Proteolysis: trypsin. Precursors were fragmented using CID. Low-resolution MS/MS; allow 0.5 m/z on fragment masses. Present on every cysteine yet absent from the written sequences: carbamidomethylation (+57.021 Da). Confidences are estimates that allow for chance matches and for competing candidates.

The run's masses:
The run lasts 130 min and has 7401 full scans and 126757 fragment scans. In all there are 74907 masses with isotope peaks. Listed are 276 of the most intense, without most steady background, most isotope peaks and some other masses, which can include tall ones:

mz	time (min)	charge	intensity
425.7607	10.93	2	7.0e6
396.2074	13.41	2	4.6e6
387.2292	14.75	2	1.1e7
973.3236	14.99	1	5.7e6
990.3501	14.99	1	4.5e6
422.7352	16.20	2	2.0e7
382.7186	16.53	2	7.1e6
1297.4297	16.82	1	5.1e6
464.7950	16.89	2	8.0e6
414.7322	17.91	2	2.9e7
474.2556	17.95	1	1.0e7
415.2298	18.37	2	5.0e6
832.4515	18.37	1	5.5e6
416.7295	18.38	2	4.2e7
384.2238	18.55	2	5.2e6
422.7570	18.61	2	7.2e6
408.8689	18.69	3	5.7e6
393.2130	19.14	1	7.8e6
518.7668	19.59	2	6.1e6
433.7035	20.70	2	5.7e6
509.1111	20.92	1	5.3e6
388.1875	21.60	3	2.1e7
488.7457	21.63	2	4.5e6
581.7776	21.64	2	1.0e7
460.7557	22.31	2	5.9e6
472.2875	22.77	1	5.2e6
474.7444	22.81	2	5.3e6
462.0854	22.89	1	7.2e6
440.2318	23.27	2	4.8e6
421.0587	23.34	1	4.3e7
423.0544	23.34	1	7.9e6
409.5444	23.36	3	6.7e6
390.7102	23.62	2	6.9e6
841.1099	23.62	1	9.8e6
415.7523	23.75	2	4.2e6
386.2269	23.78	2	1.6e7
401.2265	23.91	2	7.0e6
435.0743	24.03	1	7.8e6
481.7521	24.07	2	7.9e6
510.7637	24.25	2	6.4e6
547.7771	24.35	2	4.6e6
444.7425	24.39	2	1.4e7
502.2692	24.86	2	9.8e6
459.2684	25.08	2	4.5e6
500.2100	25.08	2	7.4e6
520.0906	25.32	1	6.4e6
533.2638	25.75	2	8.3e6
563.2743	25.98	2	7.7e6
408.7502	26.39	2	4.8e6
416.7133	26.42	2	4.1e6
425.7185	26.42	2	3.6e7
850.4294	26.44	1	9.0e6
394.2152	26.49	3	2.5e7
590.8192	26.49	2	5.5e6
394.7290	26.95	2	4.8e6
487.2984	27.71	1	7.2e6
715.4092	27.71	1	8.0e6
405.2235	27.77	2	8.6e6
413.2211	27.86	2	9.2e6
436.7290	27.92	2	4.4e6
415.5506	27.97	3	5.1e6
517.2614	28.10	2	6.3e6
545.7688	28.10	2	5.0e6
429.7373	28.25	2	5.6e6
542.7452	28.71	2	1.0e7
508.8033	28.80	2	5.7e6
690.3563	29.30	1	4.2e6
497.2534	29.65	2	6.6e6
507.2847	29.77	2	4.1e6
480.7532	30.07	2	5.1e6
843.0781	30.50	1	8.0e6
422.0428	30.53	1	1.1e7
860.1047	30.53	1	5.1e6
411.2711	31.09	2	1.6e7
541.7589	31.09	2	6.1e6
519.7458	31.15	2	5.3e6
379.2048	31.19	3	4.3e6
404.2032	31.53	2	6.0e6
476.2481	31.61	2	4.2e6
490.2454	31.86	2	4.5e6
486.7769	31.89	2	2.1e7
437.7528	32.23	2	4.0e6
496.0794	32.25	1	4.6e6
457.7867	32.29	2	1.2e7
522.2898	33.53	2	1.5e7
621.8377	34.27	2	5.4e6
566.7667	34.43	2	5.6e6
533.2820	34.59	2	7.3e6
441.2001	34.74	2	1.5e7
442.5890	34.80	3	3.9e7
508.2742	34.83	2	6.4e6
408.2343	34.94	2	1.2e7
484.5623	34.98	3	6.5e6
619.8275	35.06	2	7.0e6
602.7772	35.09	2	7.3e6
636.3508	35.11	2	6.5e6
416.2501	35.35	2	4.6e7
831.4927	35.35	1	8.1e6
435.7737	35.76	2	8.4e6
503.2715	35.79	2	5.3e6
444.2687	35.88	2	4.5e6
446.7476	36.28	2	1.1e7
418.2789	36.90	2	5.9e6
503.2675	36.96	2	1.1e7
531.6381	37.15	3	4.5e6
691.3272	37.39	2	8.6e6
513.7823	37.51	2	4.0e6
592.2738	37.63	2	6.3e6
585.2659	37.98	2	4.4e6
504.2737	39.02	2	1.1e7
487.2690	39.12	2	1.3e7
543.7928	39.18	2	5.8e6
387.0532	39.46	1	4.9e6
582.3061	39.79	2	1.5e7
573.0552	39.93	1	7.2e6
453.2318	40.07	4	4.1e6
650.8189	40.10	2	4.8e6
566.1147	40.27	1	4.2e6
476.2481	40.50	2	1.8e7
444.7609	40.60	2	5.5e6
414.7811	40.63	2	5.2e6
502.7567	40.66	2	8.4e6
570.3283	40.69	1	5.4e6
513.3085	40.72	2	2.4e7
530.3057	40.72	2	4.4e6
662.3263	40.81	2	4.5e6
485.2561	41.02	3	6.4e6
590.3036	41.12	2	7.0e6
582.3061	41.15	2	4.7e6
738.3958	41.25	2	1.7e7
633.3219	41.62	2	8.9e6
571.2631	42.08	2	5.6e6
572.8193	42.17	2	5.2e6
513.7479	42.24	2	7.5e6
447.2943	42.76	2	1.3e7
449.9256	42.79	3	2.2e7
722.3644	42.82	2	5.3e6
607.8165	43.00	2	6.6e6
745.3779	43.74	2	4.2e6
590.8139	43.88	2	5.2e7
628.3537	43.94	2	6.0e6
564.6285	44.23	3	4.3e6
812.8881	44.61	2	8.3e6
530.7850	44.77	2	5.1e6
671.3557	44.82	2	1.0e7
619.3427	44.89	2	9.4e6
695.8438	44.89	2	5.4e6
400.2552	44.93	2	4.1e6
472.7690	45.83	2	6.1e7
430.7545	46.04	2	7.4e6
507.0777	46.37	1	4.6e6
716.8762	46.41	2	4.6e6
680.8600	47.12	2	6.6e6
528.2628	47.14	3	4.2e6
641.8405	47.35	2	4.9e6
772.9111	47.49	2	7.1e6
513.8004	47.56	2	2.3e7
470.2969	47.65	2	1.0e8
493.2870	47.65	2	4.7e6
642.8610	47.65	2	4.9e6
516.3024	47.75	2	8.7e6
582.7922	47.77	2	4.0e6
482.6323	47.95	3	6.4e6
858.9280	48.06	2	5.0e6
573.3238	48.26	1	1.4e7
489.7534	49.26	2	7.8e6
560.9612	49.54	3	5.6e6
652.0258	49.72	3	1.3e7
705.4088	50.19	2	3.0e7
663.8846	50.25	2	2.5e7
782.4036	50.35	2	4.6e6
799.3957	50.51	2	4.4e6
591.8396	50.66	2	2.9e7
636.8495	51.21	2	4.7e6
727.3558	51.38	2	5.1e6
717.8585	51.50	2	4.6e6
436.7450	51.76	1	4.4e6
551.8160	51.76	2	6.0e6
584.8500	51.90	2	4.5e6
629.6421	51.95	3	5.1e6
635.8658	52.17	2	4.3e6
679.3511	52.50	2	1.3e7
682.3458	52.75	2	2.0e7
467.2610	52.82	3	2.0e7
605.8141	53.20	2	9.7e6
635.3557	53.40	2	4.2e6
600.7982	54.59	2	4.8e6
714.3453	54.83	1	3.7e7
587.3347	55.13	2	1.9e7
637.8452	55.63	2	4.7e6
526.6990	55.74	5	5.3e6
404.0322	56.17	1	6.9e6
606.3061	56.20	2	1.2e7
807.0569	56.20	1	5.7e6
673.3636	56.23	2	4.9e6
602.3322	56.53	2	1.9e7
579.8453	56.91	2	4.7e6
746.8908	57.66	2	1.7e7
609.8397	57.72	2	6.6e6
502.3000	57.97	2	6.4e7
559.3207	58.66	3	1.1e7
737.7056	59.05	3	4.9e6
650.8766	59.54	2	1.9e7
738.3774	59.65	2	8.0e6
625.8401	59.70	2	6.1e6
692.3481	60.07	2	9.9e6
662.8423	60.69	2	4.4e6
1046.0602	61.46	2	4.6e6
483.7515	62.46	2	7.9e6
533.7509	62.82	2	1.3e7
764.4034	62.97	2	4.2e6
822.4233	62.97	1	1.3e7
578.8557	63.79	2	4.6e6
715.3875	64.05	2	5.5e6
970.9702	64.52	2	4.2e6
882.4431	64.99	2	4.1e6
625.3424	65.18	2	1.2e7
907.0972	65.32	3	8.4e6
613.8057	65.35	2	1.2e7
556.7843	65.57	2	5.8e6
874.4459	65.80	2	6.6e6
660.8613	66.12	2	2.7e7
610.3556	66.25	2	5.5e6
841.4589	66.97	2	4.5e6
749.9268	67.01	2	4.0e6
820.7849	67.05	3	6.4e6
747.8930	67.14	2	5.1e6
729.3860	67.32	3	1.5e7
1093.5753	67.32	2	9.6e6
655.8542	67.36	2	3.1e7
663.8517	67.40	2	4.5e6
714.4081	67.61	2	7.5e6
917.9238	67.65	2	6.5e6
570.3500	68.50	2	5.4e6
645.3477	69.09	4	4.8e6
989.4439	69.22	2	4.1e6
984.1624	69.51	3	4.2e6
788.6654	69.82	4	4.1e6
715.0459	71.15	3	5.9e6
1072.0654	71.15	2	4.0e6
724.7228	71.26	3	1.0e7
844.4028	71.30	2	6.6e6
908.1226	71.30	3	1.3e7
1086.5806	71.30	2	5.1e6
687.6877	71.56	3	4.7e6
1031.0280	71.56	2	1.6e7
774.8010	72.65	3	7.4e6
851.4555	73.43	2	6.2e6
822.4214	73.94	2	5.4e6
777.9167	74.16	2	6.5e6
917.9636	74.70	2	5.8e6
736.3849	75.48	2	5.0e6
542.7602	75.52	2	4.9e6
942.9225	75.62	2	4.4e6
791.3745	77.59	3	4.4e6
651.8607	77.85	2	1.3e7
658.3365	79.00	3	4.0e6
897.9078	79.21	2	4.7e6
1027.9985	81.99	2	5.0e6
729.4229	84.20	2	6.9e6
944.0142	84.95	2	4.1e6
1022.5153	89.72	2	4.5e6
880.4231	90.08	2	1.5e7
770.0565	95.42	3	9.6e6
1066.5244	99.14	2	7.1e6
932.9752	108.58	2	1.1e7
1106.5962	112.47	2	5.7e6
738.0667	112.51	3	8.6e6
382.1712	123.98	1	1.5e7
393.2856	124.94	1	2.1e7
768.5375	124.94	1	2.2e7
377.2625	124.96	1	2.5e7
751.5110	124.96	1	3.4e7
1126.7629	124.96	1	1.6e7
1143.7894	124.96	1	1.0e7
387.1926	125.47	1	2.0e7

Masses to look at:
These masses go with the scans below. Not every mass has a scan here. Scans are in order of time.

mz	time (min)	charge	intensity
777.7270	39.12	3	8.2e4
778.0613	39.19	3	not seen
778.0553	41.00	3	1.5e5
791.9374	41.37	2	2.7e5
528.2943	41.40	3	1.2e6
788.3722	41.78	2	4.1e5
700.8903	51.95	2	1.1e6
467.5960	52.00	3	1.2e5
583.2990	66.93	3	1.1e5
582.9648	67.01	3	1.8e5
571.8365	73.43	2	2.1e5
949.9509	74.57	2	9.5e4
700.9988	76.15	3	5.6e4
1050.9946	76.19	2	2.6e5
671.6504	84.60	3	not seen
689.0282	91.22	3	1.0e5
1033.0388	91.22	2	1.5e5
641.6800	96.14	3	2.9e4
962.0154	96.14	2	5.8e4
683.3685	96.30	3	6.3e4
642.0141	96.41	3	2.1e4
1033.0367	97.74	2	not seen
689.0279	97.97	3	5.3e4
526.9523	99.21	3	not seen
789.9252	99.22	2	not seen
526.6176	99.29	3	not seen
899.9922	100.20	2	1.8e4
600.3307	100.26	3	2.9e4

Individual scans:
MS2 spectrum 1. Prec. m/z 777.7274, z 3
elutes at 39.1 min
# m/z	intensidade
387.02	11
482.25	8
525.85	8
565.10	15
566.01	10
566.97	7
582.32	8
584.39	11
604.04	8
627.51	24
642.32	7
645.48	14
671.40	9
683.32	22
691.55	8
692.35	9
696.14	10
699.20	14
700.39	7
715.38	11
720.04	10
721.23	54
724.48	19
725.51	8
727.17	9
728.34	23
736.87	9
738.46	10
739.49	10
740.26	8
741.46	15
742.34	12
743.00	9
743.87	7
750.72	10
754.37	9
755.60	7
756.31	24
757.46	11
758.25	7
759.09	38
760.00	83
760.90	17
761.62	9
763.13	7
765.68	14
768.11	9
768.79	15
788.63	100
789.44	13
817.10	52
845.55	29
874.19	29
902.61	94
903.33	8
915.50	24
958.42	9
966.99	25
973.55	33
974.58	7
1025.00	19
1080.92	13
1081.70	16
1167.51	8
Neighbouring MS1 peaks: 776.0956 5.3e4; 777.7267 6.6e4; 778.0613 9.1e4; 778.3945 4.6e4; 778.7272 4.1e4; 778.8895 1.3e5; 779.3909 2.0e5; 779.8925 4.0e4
Peak annotations:
671.40  y6
627.51  y13^2+
691.55  y15^2+
788.63  y17^2+
817.10  y18^2+
845.55  y19^2+
874.19  y20^2+
902.61  y21^2+
1080.92  y24^2+
721.23  y24^3+
754.37  y25^3+
642.32  b7
699.20  b8
756.31  b9
645.48  b15^2+
760.00  b18^2+
724.48  y7-H2O
700.39  b8 M+1
725.51  y7-H2O M+1
757.46  b9 M+1
Suggested sequence: AVLDEGGGGPPGAPNGGDAAVATRPK - probable

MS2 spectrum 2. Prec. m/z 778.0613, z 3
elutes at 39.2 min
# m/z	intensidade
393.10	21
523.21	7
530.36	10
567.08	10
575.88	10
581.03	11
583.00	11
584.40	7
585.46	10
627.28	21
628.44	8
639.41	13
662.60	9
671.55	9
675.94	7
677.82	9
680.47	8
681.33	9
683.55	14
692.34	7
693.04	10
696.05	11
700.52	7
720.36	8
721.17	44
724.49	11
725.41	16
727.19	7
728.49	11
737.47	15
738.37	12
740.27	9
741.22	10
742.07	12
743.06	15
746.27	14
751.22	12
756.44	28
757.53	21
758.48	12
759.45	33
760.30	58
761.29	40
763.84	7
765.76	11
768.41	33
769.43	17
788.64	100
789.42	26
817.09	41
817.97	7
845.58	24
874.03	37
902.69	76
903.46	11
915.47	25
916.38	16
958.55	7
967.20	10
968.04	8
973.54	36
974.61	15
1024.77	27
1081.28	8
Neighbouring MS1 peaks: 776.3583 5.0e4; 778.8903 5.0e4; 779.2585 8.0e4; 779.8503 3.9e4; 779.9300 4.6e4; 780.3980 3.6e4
Peak annotations:
671.55  y6
627.28  y13^2+
740.27  y16^2+
788.64  y17^2+
817.09  y18^2+
845.58  y19^2+
874.03  y20^2+
902.69  y21^2+
967.20  y22^2+
1024.77  y23^2+
1081.28  y24^2+
721.17  y24^3+
585.46  b6
756.44  b9
760.30  b18^2+
724.49  y7-H2O
725.41  y7-NH3
681.33  b8-H2O
Suggested sequence: AVLDEGGGGPPGAPNGGDAAVATRPK picked at isotope +1 - confident

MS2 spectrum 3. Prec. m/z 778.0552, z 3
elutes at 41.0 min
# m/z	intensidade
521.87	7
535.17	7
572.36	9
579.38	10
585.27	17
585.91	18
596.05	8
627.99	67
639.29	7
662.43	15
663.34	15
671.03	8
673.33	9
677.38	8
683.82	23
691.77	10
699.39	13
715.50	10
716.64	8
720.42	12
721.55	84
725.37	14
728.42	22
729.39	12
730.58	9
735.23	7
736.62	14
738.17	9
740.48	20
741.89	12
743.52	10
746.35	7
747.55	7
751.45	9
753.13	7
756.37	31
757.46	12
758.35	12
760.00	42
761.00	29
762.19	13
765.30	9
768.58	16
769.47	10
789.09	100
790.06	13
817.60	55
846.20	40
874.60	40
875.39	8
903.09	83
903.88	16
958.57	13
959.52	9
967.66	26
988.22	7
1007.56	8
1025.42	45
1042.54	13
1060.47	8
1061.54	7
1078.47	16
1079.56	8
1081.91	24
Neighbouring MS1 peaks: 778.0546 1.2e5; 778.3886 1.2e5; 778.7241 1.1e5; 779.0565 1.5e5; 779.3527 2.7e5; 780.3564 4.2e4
Relative to scan 1, the neutral mass is about 0.98 Da heavier. The peaks in common include scan 1's b9, y13^2+, y15^2+, y17^2+, y18^2+, y20^2+, y21^2+ and y24^3+.
Peak annotations:
572.36  y5
1042.54  y11
521.87  y11^2+
627.99  y13^2+
691.77  y15^2+
740.48  y16^2+
789.09  y17^2+
817.60  y18^2+
846.20  y19^2+
874.60  y20^2+
903.09  y21^2+
1025.42  y23^2+
721.55  y24^3+
585.27  b6
699.39  b8
756.37  b9
1007.56  b12
1078.47  b13
725.37  y7-NH3
579.38  b14-H2O^2+ or y12^2+
757.46  b9 M+1
1079.56  b13 M+1
Suggested sequence: AVLDEGGGGPPGAPN(deam)GGDAAVATRPK - probable

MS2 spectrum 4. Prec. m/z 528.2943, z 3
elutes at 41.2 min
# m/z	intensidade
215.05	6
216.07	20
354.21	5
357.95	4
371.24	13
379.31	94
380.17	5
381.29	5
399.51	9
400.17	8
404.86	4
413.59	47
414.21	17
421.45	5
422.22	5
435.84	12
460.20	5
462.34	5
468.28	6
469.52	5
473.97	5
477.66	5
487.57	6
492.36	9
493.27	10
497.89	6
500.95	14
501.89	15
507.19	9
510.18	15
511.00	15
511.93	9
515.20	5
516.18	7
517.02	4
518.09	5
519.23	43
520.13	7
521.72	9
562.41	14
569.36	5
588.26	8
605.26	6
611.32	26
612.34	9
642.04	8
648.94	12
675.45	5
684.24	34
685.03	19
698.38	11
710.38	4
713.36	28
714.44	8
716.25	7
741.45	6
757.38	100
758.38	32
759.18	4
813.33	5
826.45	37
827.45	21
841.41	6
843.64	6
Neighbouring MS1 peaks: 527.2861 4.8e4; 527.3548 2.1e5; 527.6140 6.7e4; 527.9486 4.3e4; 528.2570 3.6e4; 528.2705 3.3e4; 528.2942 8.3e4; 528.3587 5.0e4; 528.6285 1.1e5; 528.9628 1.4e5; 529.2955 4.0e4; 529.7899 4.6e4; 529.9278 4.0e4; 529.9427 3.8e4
Peak annotations:
460.20  y4
757.38  y7
379.31  y7^2+
435.84  y8^2+
684.24  y13^2+
216.07  b2
400.17  b4
713.36  b7
826.45  b8
413.59  b8^2+
562.41  b11^2+
714.44  b7 M+1
758.38  y7 M+1
827.45  b8 M+1
Suggested sequence: SKPSEIALPVTDPTK - confident

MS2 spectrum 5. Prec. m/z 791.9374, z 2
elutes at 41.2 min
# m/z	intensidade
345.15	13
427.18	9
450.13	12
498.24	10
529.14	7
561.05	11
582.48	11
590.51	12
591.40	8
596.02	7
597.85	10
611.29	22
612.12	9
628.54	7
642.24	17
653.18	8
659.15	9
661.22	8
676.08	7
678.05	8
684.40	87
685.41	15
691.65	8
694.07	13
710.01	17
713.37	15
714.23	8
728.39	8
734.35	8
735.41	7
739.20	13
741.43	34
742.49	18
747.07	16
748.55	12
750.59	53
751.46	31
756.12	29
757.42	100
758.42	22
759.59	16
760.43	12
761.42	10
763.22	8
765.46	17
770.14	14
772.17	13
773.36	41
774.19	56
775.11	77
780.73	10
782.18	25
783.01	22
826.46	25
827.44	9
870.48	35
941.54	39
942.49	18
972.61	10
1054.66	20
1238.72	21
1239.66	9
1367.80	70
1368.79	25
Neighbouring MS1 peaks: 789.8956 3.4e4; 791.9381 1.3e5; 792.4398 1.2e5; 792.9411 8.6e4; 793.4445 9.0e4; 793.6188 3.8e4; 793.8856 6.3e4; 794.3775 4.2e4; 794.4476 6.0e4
The same neutral mass as scan 4, at another charge and at about the same time. The peaks in common include that scan's b7, b8, y7 and y13^2+.
Peak annotations:
345.15  y3
757.42  y7
870.48  y8
941.54  y9
1054.66  y10
1367.80  y13
684.40  y13^2+
748.55  y14^2+
529.14  b5
642.24  b6
713.37  b7
826.46  b8
1238.72  b12
714.23  b7 M+1
758.42  y7 M+1
827.44  b8 M+1
942.49  y9 M+1
1239.66  b12 M+1
1368.79  y13 M+1
Suggested sequence: SKPSEIALPVTDPTK - confident

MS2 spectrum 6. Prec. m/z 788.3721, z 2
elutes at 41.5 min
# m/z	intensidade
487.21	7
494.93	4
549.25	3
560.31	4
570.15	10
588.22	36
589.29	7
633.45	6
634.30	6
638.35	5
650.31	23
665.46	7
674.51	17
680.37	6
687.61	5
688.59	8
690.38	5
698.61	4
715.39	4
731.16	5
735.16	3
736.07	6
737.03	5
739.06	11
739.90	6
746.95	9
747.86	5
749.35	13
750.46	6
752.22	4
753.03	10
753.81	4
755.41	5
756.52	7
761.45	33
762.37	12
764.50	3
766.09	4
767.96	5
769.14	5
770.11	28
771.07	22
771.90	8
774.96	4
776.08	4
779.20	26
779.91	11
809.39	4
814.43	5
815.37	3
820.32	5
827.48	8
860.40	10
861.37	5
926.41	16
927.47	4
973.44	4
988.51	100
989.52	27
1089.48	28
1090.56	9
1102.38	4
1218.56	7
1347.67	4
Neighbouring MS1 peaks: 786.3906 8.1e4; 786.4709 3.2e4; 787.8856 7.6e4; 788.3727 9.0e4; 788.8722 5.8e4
Peak annotations:
549.25  y5
650.31  y6
749.35  y7
820.32  y8
988.51  y10
1089.48  y11
1218.56  y12
1347.67  y13
674.51  y13^2+
487.21  b4
588.22  b5
827.48  b8
926.41  b9
570.15  b5-H2O
809.39  b8-H2O
560.31  a5
779.20  parent-H2O^2+
589.29  b5 M+1
750.46  y7 M+1
927.47  b9 M+1
989.52  y10 M+1
1090.56  y11 M+1
Suggested sequence: DIEETPAAVTDASEK - confident

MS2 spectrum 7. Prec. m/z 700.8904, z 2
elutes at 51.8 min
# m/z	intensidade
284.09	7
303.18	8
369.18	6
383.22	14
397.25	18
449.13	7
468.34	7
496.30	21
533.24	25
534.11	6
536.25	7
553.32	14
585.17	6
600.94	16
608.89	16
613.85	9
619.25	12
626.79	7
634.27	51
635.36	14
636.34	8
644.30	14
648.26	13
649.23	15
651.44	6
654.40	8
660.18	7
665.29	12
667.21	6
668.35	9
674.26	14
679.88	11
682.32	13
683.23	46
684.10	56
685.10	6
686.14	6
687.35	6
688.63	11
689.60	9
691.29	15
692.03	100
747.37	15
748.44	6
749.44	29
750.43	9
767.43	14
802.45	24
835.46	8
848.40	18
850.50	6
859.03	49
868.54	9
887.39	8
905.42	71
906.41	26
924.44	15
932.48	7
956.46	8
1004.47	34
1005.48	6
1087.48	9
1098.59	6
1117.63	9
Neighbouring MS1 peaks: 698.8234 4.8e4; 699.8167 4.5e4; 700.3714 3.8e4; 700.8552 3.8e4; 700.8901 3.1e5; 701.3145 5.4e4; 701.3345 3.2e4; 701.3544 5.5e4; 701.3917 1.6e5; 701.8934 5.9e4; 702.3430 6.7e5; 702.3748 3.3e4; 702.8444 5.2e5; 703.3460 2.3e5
Peak annotations:
303.18  y2
533.24  y4
634.27  y5
747.37  y6
848.40  y7
905.42  y8
1004.47  y9
1117.63  y10
608.89  y11^2+
644.30  y12^2+
284.09  b3
397.25  b4
496.30  b5
553.32  b6
654.40  b7
767.43  b8
868.54  b9
1098.59  b11
887.39  y8-H2O
749.44  b8-H2O
850.50  b9-H2O
369.18  a4
468.34  a5
692.03  parent-H2O^2+
534.11  y4 M+1
635.36  y5 M+1
748.44  y6 M+1
750.43  b8-H2O M+1
906.41  y8 M+1
1005.48  y9 M+1
Suggested sequence: IAVIVGTITDDQR - confident

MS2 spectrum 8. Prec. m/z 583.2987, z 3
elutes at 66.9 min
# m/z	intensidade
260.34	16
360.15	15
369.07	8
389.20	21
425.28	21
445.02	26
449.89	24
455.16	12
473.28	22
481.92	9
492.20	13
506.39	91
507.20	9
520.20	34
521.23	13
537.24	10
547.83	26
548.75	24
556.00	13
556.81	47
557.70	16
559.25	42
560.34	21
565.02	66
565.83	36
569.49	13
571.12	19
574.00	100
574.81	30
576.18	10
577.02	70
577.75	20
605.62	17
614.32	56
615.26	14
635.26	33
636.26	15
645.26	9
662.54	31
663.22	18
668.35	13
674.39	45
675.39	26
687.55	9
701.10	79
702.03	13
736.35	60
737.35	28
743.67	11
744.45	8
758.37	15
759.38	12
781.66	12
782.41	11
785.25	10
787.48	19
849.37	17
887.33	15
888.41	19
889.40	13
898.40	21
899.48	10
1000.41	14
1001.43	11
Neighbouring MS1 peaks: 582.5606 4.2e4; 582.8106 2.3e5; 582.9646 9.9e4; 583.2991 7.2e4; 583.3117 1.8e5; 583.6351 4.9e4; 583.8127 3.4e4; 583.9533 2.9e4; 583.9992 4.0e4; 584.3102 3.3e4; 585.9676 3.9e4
Peak annotations:
520.20  y4
635.26  y5
736.35  y6
849.37  y7
481.92  y8^2+
455.16  b4
785.25  b8
898.40  b9
449.89  b9^2+
506.39  b10^2+
556.81  b11^2+
614.32  b12^2+
577.02  parent-H2O^3+
521.23  y4 M+1
636.26  y5 M+1
737.35  y6 M+1
899.48  b9 M+1
Suggested sequence: GLFHSDGALLTDPFTR picked at isotope +1 - probable

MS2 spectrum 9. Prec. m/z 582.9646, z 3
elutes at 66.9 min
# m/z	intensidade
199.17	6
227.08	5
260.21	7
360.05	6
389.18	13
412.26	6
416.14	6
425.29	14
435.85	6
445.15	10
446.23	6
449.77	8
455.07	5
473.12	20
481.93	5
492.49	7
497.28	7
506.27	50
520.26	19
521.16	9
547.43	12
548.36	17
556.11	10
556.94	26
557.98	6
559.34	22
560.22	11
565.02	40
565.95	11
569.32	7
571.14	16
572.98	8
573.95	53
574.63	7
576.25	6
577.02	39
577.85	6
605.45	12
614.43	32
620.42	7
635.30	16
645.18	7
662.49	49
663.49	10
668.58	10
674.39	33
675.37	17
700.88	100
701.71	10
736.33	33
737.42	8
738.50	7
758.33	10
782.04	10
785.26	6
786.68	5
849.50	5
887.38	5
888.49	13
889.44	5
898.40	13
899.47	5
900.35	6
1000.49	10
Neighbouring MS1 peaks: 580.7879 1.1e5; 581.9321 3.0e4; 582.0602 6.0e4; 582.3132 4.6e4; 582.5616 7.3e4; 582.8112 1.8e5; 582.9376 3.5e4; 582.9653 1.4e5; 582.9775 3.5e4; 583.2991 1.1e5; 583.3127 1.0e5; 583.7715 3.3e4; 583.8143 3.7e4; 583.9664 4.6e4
Peak annotations:
520.26  y4
635.30  y5
736.33  y6
849.50  y7
425.29  y7^2+
481.93  y8^2+
455.07  b4
785.26  b8
898.40  b9
449.77  b9^2+
506.27  b10^2+
556.94  b11^2+
614.43  b12^2+
662.49  b13^2+
605.45  b12-H2O^2+
577.02  parent-H2O^3+
521.16  y4 M+1
737.42  y6 M+1
899.47  b9 M+1
Suggested sequence: GLFHSDGALLTDPFTR - confident

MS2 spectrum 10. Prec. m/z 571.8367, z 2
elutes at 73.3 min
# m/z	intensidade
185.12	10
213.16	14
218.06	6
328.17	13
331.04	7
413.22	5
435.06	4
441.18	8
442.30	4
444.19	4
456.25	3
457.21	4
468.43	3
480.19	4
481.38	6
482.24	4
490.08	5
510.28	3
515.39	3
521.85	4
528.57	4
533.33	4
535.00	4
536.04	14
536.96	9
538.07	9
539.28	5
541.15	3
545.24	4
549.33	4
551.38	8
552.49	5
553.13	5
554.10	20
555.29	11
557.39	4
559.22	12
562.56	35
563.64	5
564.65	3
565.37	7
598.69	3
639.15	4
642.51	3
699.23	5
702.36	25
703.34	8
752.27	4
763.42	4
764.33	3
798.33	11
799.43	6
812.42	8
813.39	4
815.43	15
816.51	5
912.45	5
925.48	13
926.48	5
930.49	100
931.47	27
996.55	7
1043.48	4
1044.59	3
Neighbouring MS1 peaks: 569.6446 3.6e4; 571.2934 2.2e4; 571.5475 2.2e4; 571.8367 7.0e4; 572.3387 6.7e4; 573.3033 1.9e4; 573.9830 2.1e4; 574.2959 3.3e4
Peak annotations:
218.06  y2
444.19  y4
702.36  y6
815.43  y7
930.49  y8
1043.48  y9
213.16  b2
328.17  b3
441.18  b4
699.23  b6
812.42  b7
925.48  b8
996.55  b9
798.33  y7-NH3
912.45  y8-H2O
185.12  a2
413.22  a4
562.56  parent-H2O^2+
703.34  y6 M+1
799.43  y7-NH3 M+1
813.39  b7 M+1
816.51  y7 M+1
926.48  b8 M+1
931.47  y8 M+1
Suggested sequence: VLDLEELLAK - confident

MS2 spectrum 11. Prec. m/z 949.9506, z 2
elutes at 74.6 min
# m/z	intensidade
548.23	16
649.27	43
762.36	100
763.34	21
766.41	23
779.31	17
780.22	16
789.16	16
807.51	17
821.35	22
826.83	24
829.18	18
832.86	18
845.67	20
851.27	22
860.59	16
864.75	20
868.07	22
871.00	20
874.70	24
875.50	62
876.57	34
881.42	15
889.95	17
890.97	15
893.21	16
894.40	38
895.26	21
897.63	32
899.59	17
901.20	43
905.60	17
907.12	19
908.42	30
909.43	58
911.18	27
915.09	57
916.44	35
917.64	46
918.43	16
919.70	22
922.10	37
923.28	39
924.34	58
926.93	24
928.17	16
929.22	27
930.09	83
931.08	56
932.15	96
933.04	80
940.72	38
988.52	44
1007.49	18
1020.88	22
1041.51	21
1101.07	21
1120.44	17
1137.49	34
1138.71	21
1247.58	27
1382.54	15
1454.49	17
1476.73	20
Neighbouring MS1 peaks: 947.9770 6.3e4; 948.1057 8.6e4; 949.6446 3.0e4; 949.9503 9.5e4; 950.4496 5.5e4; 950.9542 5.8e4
Peak annotations:
548.23  y4
649.27  y5
762.36  y6
875.50  y7
988.52  y8
1247.58  y10
1476.73  y12
1137.49  b10
1007.49  b9-NH3
1120.44  b10-NH3
940.72  parent-H2O^2+
763.34  y6 M+1
876.57  y7 M+1
Suggested sequence: FGFANDCVLILTDEER - confident

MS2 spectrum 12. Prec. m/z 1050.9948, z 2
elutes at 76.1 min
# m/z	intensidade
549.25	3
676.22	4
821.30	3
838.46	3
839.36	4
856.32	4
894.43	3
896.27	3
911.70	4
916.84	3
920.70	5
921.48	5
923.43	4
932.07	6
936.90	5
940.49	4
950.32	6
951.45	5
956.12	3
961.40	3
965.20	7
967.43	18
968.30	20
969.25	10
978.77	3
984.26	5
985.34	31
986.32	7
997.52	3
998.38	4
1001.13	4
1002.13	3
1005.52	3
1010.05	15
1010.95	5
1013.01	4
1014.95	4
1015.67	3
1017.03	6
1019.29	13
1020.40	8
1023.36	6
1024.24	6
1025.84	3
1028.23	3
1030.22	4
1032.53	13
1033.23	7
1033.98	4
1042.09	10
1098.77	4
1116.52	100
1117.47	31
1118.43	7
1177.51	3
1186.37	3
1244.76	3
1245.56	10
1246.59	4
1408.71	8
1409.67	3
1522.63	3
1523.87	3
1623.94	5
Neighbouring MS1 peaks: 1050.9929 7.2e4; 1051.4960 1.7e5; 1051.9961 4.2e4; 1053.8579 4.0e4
Peak annotations:
549.25  y4
1019.29  y8
1116.52  y9
1245.56  y10
1408.71  y11
1522.63  y12
856.32  b7
985.34  b8
676.22  b6-NH3
839.36  b7-NH3
967.43  b8-H2O
968.30  b8-NH3
1042.09  parent-H2O^2+
969.25  b8-NH3 M+1
986.32  b8 M+1
1020.40  y8 M+1
1117.47  y9 M+1
1246.59  y10 M+1
1409.67  y11 M+1
Suggested sequence: FLCGTNYEPPPFENFIR - confident

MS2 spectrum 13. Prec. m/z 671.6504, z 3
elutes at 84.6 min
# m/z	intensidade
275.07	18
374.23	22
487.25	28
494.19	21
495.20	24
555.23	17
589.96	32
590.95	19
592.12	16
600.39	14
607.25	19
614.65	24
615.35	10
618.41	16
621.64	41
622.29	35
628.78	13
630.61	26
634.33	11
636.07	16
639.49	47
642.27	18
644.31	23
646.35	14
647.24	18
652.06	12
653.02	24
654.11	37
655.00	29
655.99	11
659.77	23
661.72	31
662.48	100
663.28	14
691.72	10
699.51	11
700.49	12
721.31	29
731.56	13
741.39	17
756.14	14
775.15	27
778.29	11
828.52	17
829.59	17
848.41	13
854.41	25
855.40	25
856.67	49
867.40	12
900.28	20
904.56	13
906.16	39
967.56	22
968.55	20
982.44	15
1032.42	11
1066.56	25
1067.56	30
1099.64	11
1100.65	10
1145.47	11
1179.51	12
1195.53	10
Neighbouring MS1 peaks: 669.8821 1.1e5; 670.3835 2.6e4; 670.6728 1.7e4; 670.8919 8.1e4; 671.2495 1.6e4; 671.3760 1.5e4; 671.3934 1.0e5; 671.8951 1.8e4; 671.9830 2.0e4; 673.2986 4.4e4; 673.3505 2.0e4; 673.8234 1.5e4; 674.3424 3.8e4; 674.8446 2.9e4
Peak annotations:
721.31  y5
555.23  y8^2+
900.28  y14^2+
904.56  b8
1032.42  b9
1179.51  b10
589.96  b10^2+
855.40  b14^2+
647.24  y10^2+ or b11^2+
Suggested sequence: TLQFDDAIQFLEQCER - probable

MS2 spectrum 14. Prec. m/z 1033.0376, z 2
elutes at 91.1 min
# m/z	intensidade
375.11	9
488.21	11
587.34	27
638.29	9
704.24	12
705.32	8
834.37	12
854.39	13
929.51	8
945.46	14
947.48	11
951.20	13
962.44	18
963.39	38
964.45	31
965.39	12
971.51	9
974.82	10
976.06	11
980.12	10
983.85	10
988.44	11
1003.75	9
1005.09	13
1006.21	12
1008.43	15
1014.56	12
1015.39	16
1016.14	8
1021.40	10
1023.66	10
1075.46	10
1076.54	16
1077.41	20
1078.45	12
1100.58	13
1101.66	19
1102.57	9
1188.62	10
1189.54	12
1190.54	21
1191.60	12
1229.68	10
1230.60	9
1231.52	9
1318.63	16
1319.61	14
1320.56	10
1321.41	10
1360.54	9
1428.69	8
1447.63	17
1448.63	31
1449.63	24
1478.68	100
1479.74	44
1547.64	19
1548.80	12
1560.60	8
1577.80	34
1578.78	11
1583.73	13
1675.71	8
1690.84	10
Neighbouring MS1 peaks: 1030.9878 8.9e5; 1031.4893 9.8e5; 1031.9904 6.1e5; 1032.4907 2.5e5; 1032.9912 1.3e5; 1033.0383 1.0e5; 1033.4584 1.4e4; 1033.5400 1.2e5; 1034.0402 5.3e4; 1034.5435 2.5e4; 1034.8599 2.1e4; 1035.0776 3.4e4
Peak annotations:
488.21  y4
1100.58  y10
1318.63  y12
834.37  b8
1448.63  b14
1577.80  b15
947.48  b9-H2O
1319.61  y12 M+1
1578.78  b15 M+1
Suggested sequence: EASKSIMSMILSAVENQVK - probable

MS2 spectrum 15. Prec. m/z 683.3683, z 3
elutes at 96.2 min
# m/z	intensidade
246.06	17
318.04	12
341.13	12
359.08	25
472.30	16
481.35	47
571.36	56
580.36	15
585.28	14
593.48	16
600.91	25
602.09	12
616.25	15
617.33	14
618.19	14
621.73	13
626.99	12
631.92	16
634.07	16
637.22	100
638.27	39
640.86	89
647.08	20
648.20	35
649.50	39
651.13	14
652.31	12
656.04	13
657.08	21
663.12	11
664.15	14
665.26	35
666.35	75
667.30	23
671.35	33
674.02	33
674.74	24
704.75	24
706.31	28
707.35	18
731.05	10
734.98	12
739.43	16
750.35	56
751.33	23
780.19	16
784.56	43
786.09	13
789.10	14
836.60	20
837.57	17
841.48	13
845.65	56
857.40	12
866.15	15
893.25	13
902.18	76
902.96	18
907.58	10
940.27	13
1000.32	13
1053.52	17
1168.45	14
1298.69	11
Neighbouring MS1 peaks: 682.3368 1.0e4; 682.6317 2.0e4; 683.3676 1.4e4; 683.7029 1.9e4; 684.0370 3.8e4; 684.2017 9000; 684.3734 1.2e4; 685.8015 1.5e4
Peak annotations:
318.04  y3
481.35  y4
580.36  y5
637.22  y6
750.35  y7
739.43  y14^2+
789.10  y15^2+
845.65  y16^2+
902.18  y17^2+
246.06  b2
359.08  b3
472.30  b4
571.36  b5
593.48  b11^2+
1298.69  b12
649.50  b12^2+
706.31  b13^2+
734.98  b14^2+
784.56  b15^2+
866.15  b16^2+
341.13  b3-H2O
640.86  b12-H2O^2+
638.27  y6 M+1
751.33  y7 M+1
Suggested sequence: NMIIVPEMIGSLIGVYNGK - confident

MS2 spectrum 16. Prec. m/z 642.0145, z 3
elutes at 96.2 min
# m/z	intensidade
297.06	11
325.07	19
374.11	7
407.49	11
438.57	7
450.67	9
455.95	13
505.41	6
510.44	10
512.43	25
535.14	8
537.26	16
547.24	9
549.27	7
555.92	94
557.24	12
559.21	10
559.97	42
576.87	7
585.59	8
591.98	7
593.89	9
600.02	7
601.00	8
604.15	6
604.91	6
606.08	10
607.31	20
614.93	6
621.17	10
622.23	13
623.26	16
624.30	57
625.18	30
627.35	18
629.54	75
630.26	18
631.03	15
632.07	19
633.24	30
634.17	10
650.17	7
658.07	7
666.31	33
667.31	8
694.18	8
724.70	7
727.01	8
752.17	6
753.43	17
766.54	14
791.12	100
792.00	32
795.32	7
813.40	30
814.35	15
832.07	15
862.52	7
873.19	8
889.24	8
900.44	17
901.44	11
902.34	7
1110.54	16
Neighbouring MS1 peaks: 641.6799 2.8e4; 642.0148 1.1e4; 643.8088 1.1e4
Peak annotations:
374.11  y3
537.26  y4
624.30  y5
753.43  y6
900.44  y7
450.67  y7^2+
1110.54  y9
555.92  y9^2+
629.54  y10^2+
791.12  y13^2+
666.31  b6
813.40  b7
455.95  b8^2+
512.43  b9^2+
607.31  y5-NH3
325.07  b3-H2O
795.32  b7-H2O
576.87  b10-H2O^2+
766.54  b13-H2O^2+
889.24  b15^2+ or y15-NH3^2+
625.18  y5 M+1
667.31  b6 M+1
814.35  b7 M+1
901.44  y7 M+1
Suggested sequence: ENVPLLFPIFESYLNK picked at isotope +1 - confident

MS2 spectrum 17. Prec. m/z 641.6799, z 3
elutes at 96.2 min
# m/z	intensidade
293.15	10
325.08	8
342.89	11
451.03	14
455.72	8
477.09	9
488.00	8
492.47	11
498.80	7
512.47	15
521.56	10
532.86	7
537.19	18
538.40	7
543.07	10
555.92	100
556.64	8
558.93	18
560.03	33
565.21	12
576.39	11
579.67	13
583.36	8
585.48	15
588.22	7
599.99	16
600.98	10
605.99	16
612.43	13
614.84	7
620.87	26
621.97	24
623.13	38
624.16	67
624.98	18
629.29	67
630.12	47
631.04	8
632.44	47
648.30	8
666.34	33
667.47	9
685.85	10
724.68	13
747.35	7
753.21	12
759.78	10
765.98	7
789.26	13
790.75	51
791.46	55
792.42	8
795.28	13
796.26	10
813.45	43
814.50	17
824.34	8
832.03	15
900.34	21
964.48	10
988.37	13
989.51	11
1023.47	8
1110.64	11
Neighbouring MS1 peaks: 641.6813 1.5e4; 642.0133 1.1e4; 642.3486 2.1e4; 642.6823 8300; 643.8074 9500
Peak annotations:
537.19  y4
624.16  y5
753.21  y6
900.34  y7
1110.64  y9
555.92  y9^2+
629.29  y10^2+
685.85  y11^2+
790.75  y13^2+
666.34  b6
813.45  b7
455.72  b8^2+
1023.47  b9
512.47  b9^2+
325.08  b3-H2O
648.30  b6-H2O
624.98  y5 M+1
667.47  b6 M+1
814.50  b7 M+1
Suggested sequence: ENVPLLFPIFESYLNK - confident

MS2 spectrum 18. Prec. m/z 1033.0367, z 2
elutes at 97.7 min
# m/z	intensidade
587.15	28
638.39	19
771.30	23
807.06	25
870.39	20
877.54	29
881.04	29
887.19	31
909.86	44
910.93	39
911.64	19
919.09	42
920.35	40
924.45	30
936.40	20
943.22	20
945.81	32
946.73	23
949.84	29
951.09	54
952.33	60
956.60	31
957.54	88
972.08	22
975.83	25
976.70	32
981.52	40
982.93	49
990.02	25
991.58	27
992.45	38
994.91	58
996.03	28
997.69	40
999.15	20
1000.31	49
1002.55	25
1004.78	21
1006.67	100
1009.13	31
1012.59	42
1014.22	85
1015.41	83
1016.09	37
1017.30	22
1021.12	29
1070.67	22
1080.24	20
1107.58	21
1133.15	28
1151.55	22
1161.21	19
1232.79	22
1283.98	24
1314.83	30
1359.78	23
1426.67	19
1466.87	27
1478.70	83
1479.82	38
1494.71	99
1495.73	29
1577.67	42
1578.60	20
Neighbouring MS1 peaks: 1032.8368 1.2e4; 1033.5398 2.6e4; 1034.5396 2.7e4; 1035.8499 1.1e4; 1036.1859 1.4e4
Peak annotations:
870.39  y8
957.54  y9
1070.67  y10
1577.67  y14
997.69  y18^2+
1578.60  y14 M+1
Suggested sequence: AEGETESKYLSGLGIARQR - likely

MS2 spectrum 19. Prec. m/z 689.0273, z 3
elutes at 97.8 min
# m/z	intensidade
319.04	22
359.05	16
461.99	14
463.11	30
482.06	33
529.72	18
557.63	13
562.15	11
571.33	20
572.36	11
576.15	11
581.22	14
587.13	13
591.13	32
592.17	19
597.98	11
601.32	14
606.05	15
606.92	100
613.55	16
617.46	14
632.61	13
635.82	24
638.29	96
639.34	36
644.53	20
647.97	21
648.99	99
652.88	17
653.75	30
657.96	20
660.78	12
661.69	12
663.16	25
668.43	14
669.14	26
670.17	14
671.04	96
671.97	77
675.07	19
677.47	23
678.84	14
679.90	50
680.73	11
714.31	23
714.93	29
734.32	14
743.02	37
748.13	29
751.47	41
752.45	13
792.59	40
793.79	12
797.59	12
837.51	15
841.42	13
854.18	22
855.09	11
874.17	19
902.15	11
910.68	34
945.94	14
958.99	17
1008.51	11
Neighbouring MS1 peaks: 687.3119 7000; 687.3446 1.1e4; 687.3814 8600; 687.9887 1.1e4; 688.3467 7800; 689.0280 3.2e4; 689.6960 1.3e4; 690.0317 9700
Relative to scan 15, the neutral mass is about 16.98 Da heavier. Shared peaks include scan 15's b3 and b5. Shifted by that mass, divided by the ion's charge: that scan's b12^2+ to 657.96, b13^2+ to 714.31, b14^2+ to 743.02, b15^2+ to 792.59, b16^2+ to 874.17.
Peak annotations:
319.04  y3
482.06  y4
581.22  y5
638.29  y6
751.47  y7
1008.51  y10
748.13  y14^2+
854.18  y16^2+
910.68  y17^2+
359.05  b3
571.33  b5
668.43  b6
557.63  b10^2+
601.32  b11^2+
657.96  b12^2+
714.31  b13^2+
743.02  b14^2+
792.59  b15^2+
874.17  b16^2+
648.99  b12-H2O^2+
639.34  y6 M+1
752.45  y7 M+1
Suggested sequence: NMIIVPEM(ox)IGSLIGVYN(deam)GK - probable

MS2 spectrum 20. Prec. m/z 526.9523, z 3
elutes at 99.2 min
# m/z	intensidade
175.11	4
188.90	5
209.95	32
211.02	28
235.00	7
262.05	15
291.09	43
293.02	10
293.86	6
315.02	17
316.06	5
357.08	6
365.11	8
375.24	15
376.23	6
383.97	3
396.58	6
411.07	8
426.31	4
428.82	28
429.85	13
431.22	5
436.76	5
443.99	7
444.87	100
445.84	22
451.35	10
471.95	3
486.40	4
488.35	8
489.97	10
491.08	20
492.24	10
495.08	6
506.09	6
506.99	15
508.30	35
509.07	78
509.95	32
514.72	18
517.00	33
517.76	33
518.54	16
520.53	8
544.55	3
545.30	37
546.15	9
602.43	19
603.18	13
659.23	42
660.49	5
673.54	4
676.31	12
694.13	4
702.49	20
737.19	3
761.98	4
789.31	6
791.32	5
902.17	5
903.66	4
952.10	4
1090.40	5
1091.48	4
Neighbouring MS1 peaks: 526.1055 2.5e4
Peak annotations:
175.11  y1
262.05  y2
375.24  y3
488.35  y4
545.30  y5
789.31  b7
517.00  b9^2+
1090.40  b10
602.43  b11^2+
702.49  b13^2+
486.40  y9-H2O^2+
508.30  b9-H2O^2+
676.31  y6 or b6
520.53  parent-H2O^3+
546.15  y5 M+1
1091.48  b10 M+1
Suggested sequence: LDCVTSILMGLLSR picked at isotope +1 - confident

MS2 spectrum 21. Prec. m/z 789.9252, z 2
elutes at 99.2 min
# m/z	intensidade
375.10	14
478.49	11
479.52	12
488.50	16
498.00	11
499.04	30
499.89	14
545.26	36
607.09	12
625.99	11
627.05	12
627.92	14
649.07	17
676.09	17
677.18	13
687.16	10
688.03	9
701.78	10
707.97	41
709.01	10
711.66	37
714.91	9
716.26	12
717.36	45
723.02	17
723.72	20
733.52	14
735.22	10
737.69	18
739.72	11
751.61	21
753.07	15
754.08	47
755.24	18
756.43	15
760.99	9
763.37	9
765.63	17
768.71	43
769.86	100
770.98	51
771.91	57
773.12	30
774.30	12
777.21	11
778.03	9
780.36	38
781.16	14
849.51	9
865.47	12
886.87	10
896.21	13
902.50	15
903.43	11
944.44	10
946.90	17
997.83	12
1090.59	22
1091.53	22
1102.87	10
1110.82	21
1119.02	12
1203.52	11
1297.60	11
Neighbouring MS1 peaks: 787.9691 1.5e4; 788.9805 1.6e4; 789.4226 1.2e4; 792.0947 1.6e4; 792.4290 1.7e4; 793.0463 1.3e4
Peak annotations: none made
Suggested sequence: unassigned

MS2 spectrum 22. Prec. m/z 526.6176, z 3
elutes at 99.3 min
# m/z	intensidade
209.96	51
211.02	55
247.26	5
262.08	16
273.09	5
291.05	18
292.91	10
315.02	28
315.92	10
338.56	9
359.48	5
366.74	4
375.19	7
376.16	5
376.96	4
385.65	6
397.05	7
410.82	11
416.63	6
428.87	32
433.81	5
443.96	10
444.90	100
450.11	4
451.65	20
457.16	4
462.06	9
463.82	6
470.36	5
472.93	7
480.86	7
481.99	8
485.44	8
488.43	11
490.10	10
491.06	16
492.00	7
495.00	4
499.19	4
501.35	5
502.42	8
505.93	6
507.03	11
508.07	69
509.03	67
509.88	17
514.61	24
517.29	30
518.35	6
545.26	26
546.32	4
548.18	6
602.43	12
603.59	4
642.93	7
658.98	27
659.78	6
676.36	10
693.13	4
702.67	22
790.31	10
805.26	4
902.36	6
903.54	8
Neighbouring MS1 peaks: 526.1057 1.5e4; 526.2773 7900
Peak annotations:
262.08  y2
375.19  y3
488.43  y4
545.26  y5
517.29  b9^2+
602.43  b11^2+
658.98  b12^2+
702.67  b13^2+
211.02  b2-H2O
508.07  b9-H2O^2+
451.65  y8^2+ or b8^2+
676.36  y6 or b6
546.32  y5 M+1
Suggested sequence: LDCVTSILMGLLSR - confident

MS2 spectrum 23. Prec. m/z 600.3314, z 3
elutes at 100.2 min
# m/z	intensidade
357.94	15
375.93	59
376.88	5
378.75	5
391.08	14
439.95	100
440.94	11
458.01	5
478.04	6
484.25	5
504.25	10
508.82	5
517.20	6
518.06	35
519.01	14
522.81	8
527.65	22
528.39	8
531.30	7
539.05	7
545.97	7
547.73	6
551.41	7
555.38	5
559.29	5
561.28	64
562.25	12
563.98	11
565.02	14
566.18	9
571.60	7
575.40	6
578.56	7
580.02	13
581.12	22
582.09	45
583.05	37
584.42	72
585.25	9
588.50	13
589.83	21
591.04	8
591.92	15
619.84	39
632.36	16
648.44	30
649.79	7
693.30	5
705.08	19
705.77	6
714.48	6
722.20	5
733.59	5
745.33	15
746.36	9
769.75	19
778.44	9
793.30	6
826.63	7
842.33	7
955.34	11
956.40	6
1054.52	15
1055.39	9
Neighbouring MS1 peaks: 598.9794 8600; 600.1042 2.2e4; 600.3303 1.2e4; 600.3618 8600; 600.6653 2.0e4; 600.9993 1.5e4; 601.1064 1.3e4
Peak annotations:
391.08  y3
504.25  y4
561.28  y5
632.36  y6
745.33  y7
842.33  b9
955.34  b10
1054.52  b11
527.65  b11^2+
584.42  b12^2+
619.84  b13^2+
648.44  b14^2+
705.08  b15^2+
562.25  y5 M+1
956.40  b10 M+1
1055.39  b11 M+1
Suggested sequence: VGDVASALELVLAGLDEK - probable

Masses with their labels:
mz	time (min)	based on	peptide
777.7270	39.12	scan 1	AVLDEGGGGPPGAPNGGDAAVATRPK
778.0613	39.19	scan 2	AVLDEGGGGPPGAPNGGDAAVATRPK picked at isotope +1
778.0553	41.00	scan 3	AVLDEGGGGPPGAPN(deam)GGDAAVATRPK
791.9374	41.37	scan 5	SKPSEIALPVTDPTK
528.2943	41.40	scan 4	SKPSEIALPVTDPTK
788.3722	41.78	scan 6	DIEETPAAVTDASEK
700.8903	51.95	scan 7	IAVIVGTITDDQR
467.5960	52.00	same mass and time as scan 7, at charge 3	IAVIVGTITDDQR
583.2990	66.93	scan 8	GLFHSDGALLTDPFTR picked at isotope +1
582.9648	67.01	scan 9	GLFHSDGALLTDPFTR
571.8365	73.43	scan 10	VLDLEELLAK
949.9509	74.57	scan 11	FGFANDCVLILTDEER
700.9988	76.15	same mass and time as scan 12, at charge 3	FLCGTNYEPPPFENFIR
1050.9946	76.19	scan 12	FLCGTNYEPPPFENFIR
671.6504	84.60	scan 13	TLQFDDAIQFLEQCER
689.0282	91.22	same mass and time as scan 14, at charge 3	EASKSIMSMILSAVENQVK
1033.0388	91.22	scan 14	EASKSIMSMILSAVENQVK
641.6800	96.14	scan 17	ENVPLLFPIFESYLNK
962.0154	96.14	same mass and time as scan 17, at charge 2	ENVPLLFPIFESYLNK
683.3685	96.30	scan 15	NMIIVPEMIGSLIGVYNGK
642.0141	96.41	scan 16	ENVPLLFPIFESYLNK picked at isotope +1
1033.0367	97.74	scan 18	AEGETESKYLSGLGIARQR (uncertain)
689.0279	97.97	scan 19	NMIIVPEM(ox)IGSLIGVYN(deam)GK
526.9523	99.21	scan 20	LDCVTSILMGLLSR picked at isotope +1
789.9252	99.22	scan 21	not assigned
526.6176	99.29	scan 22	LDCVTSILMGLLSR
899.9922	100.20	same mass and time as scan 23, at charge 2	VGDVASALELVLAGLDEK
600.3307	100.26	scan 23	VGDVASALELVLAGLDEK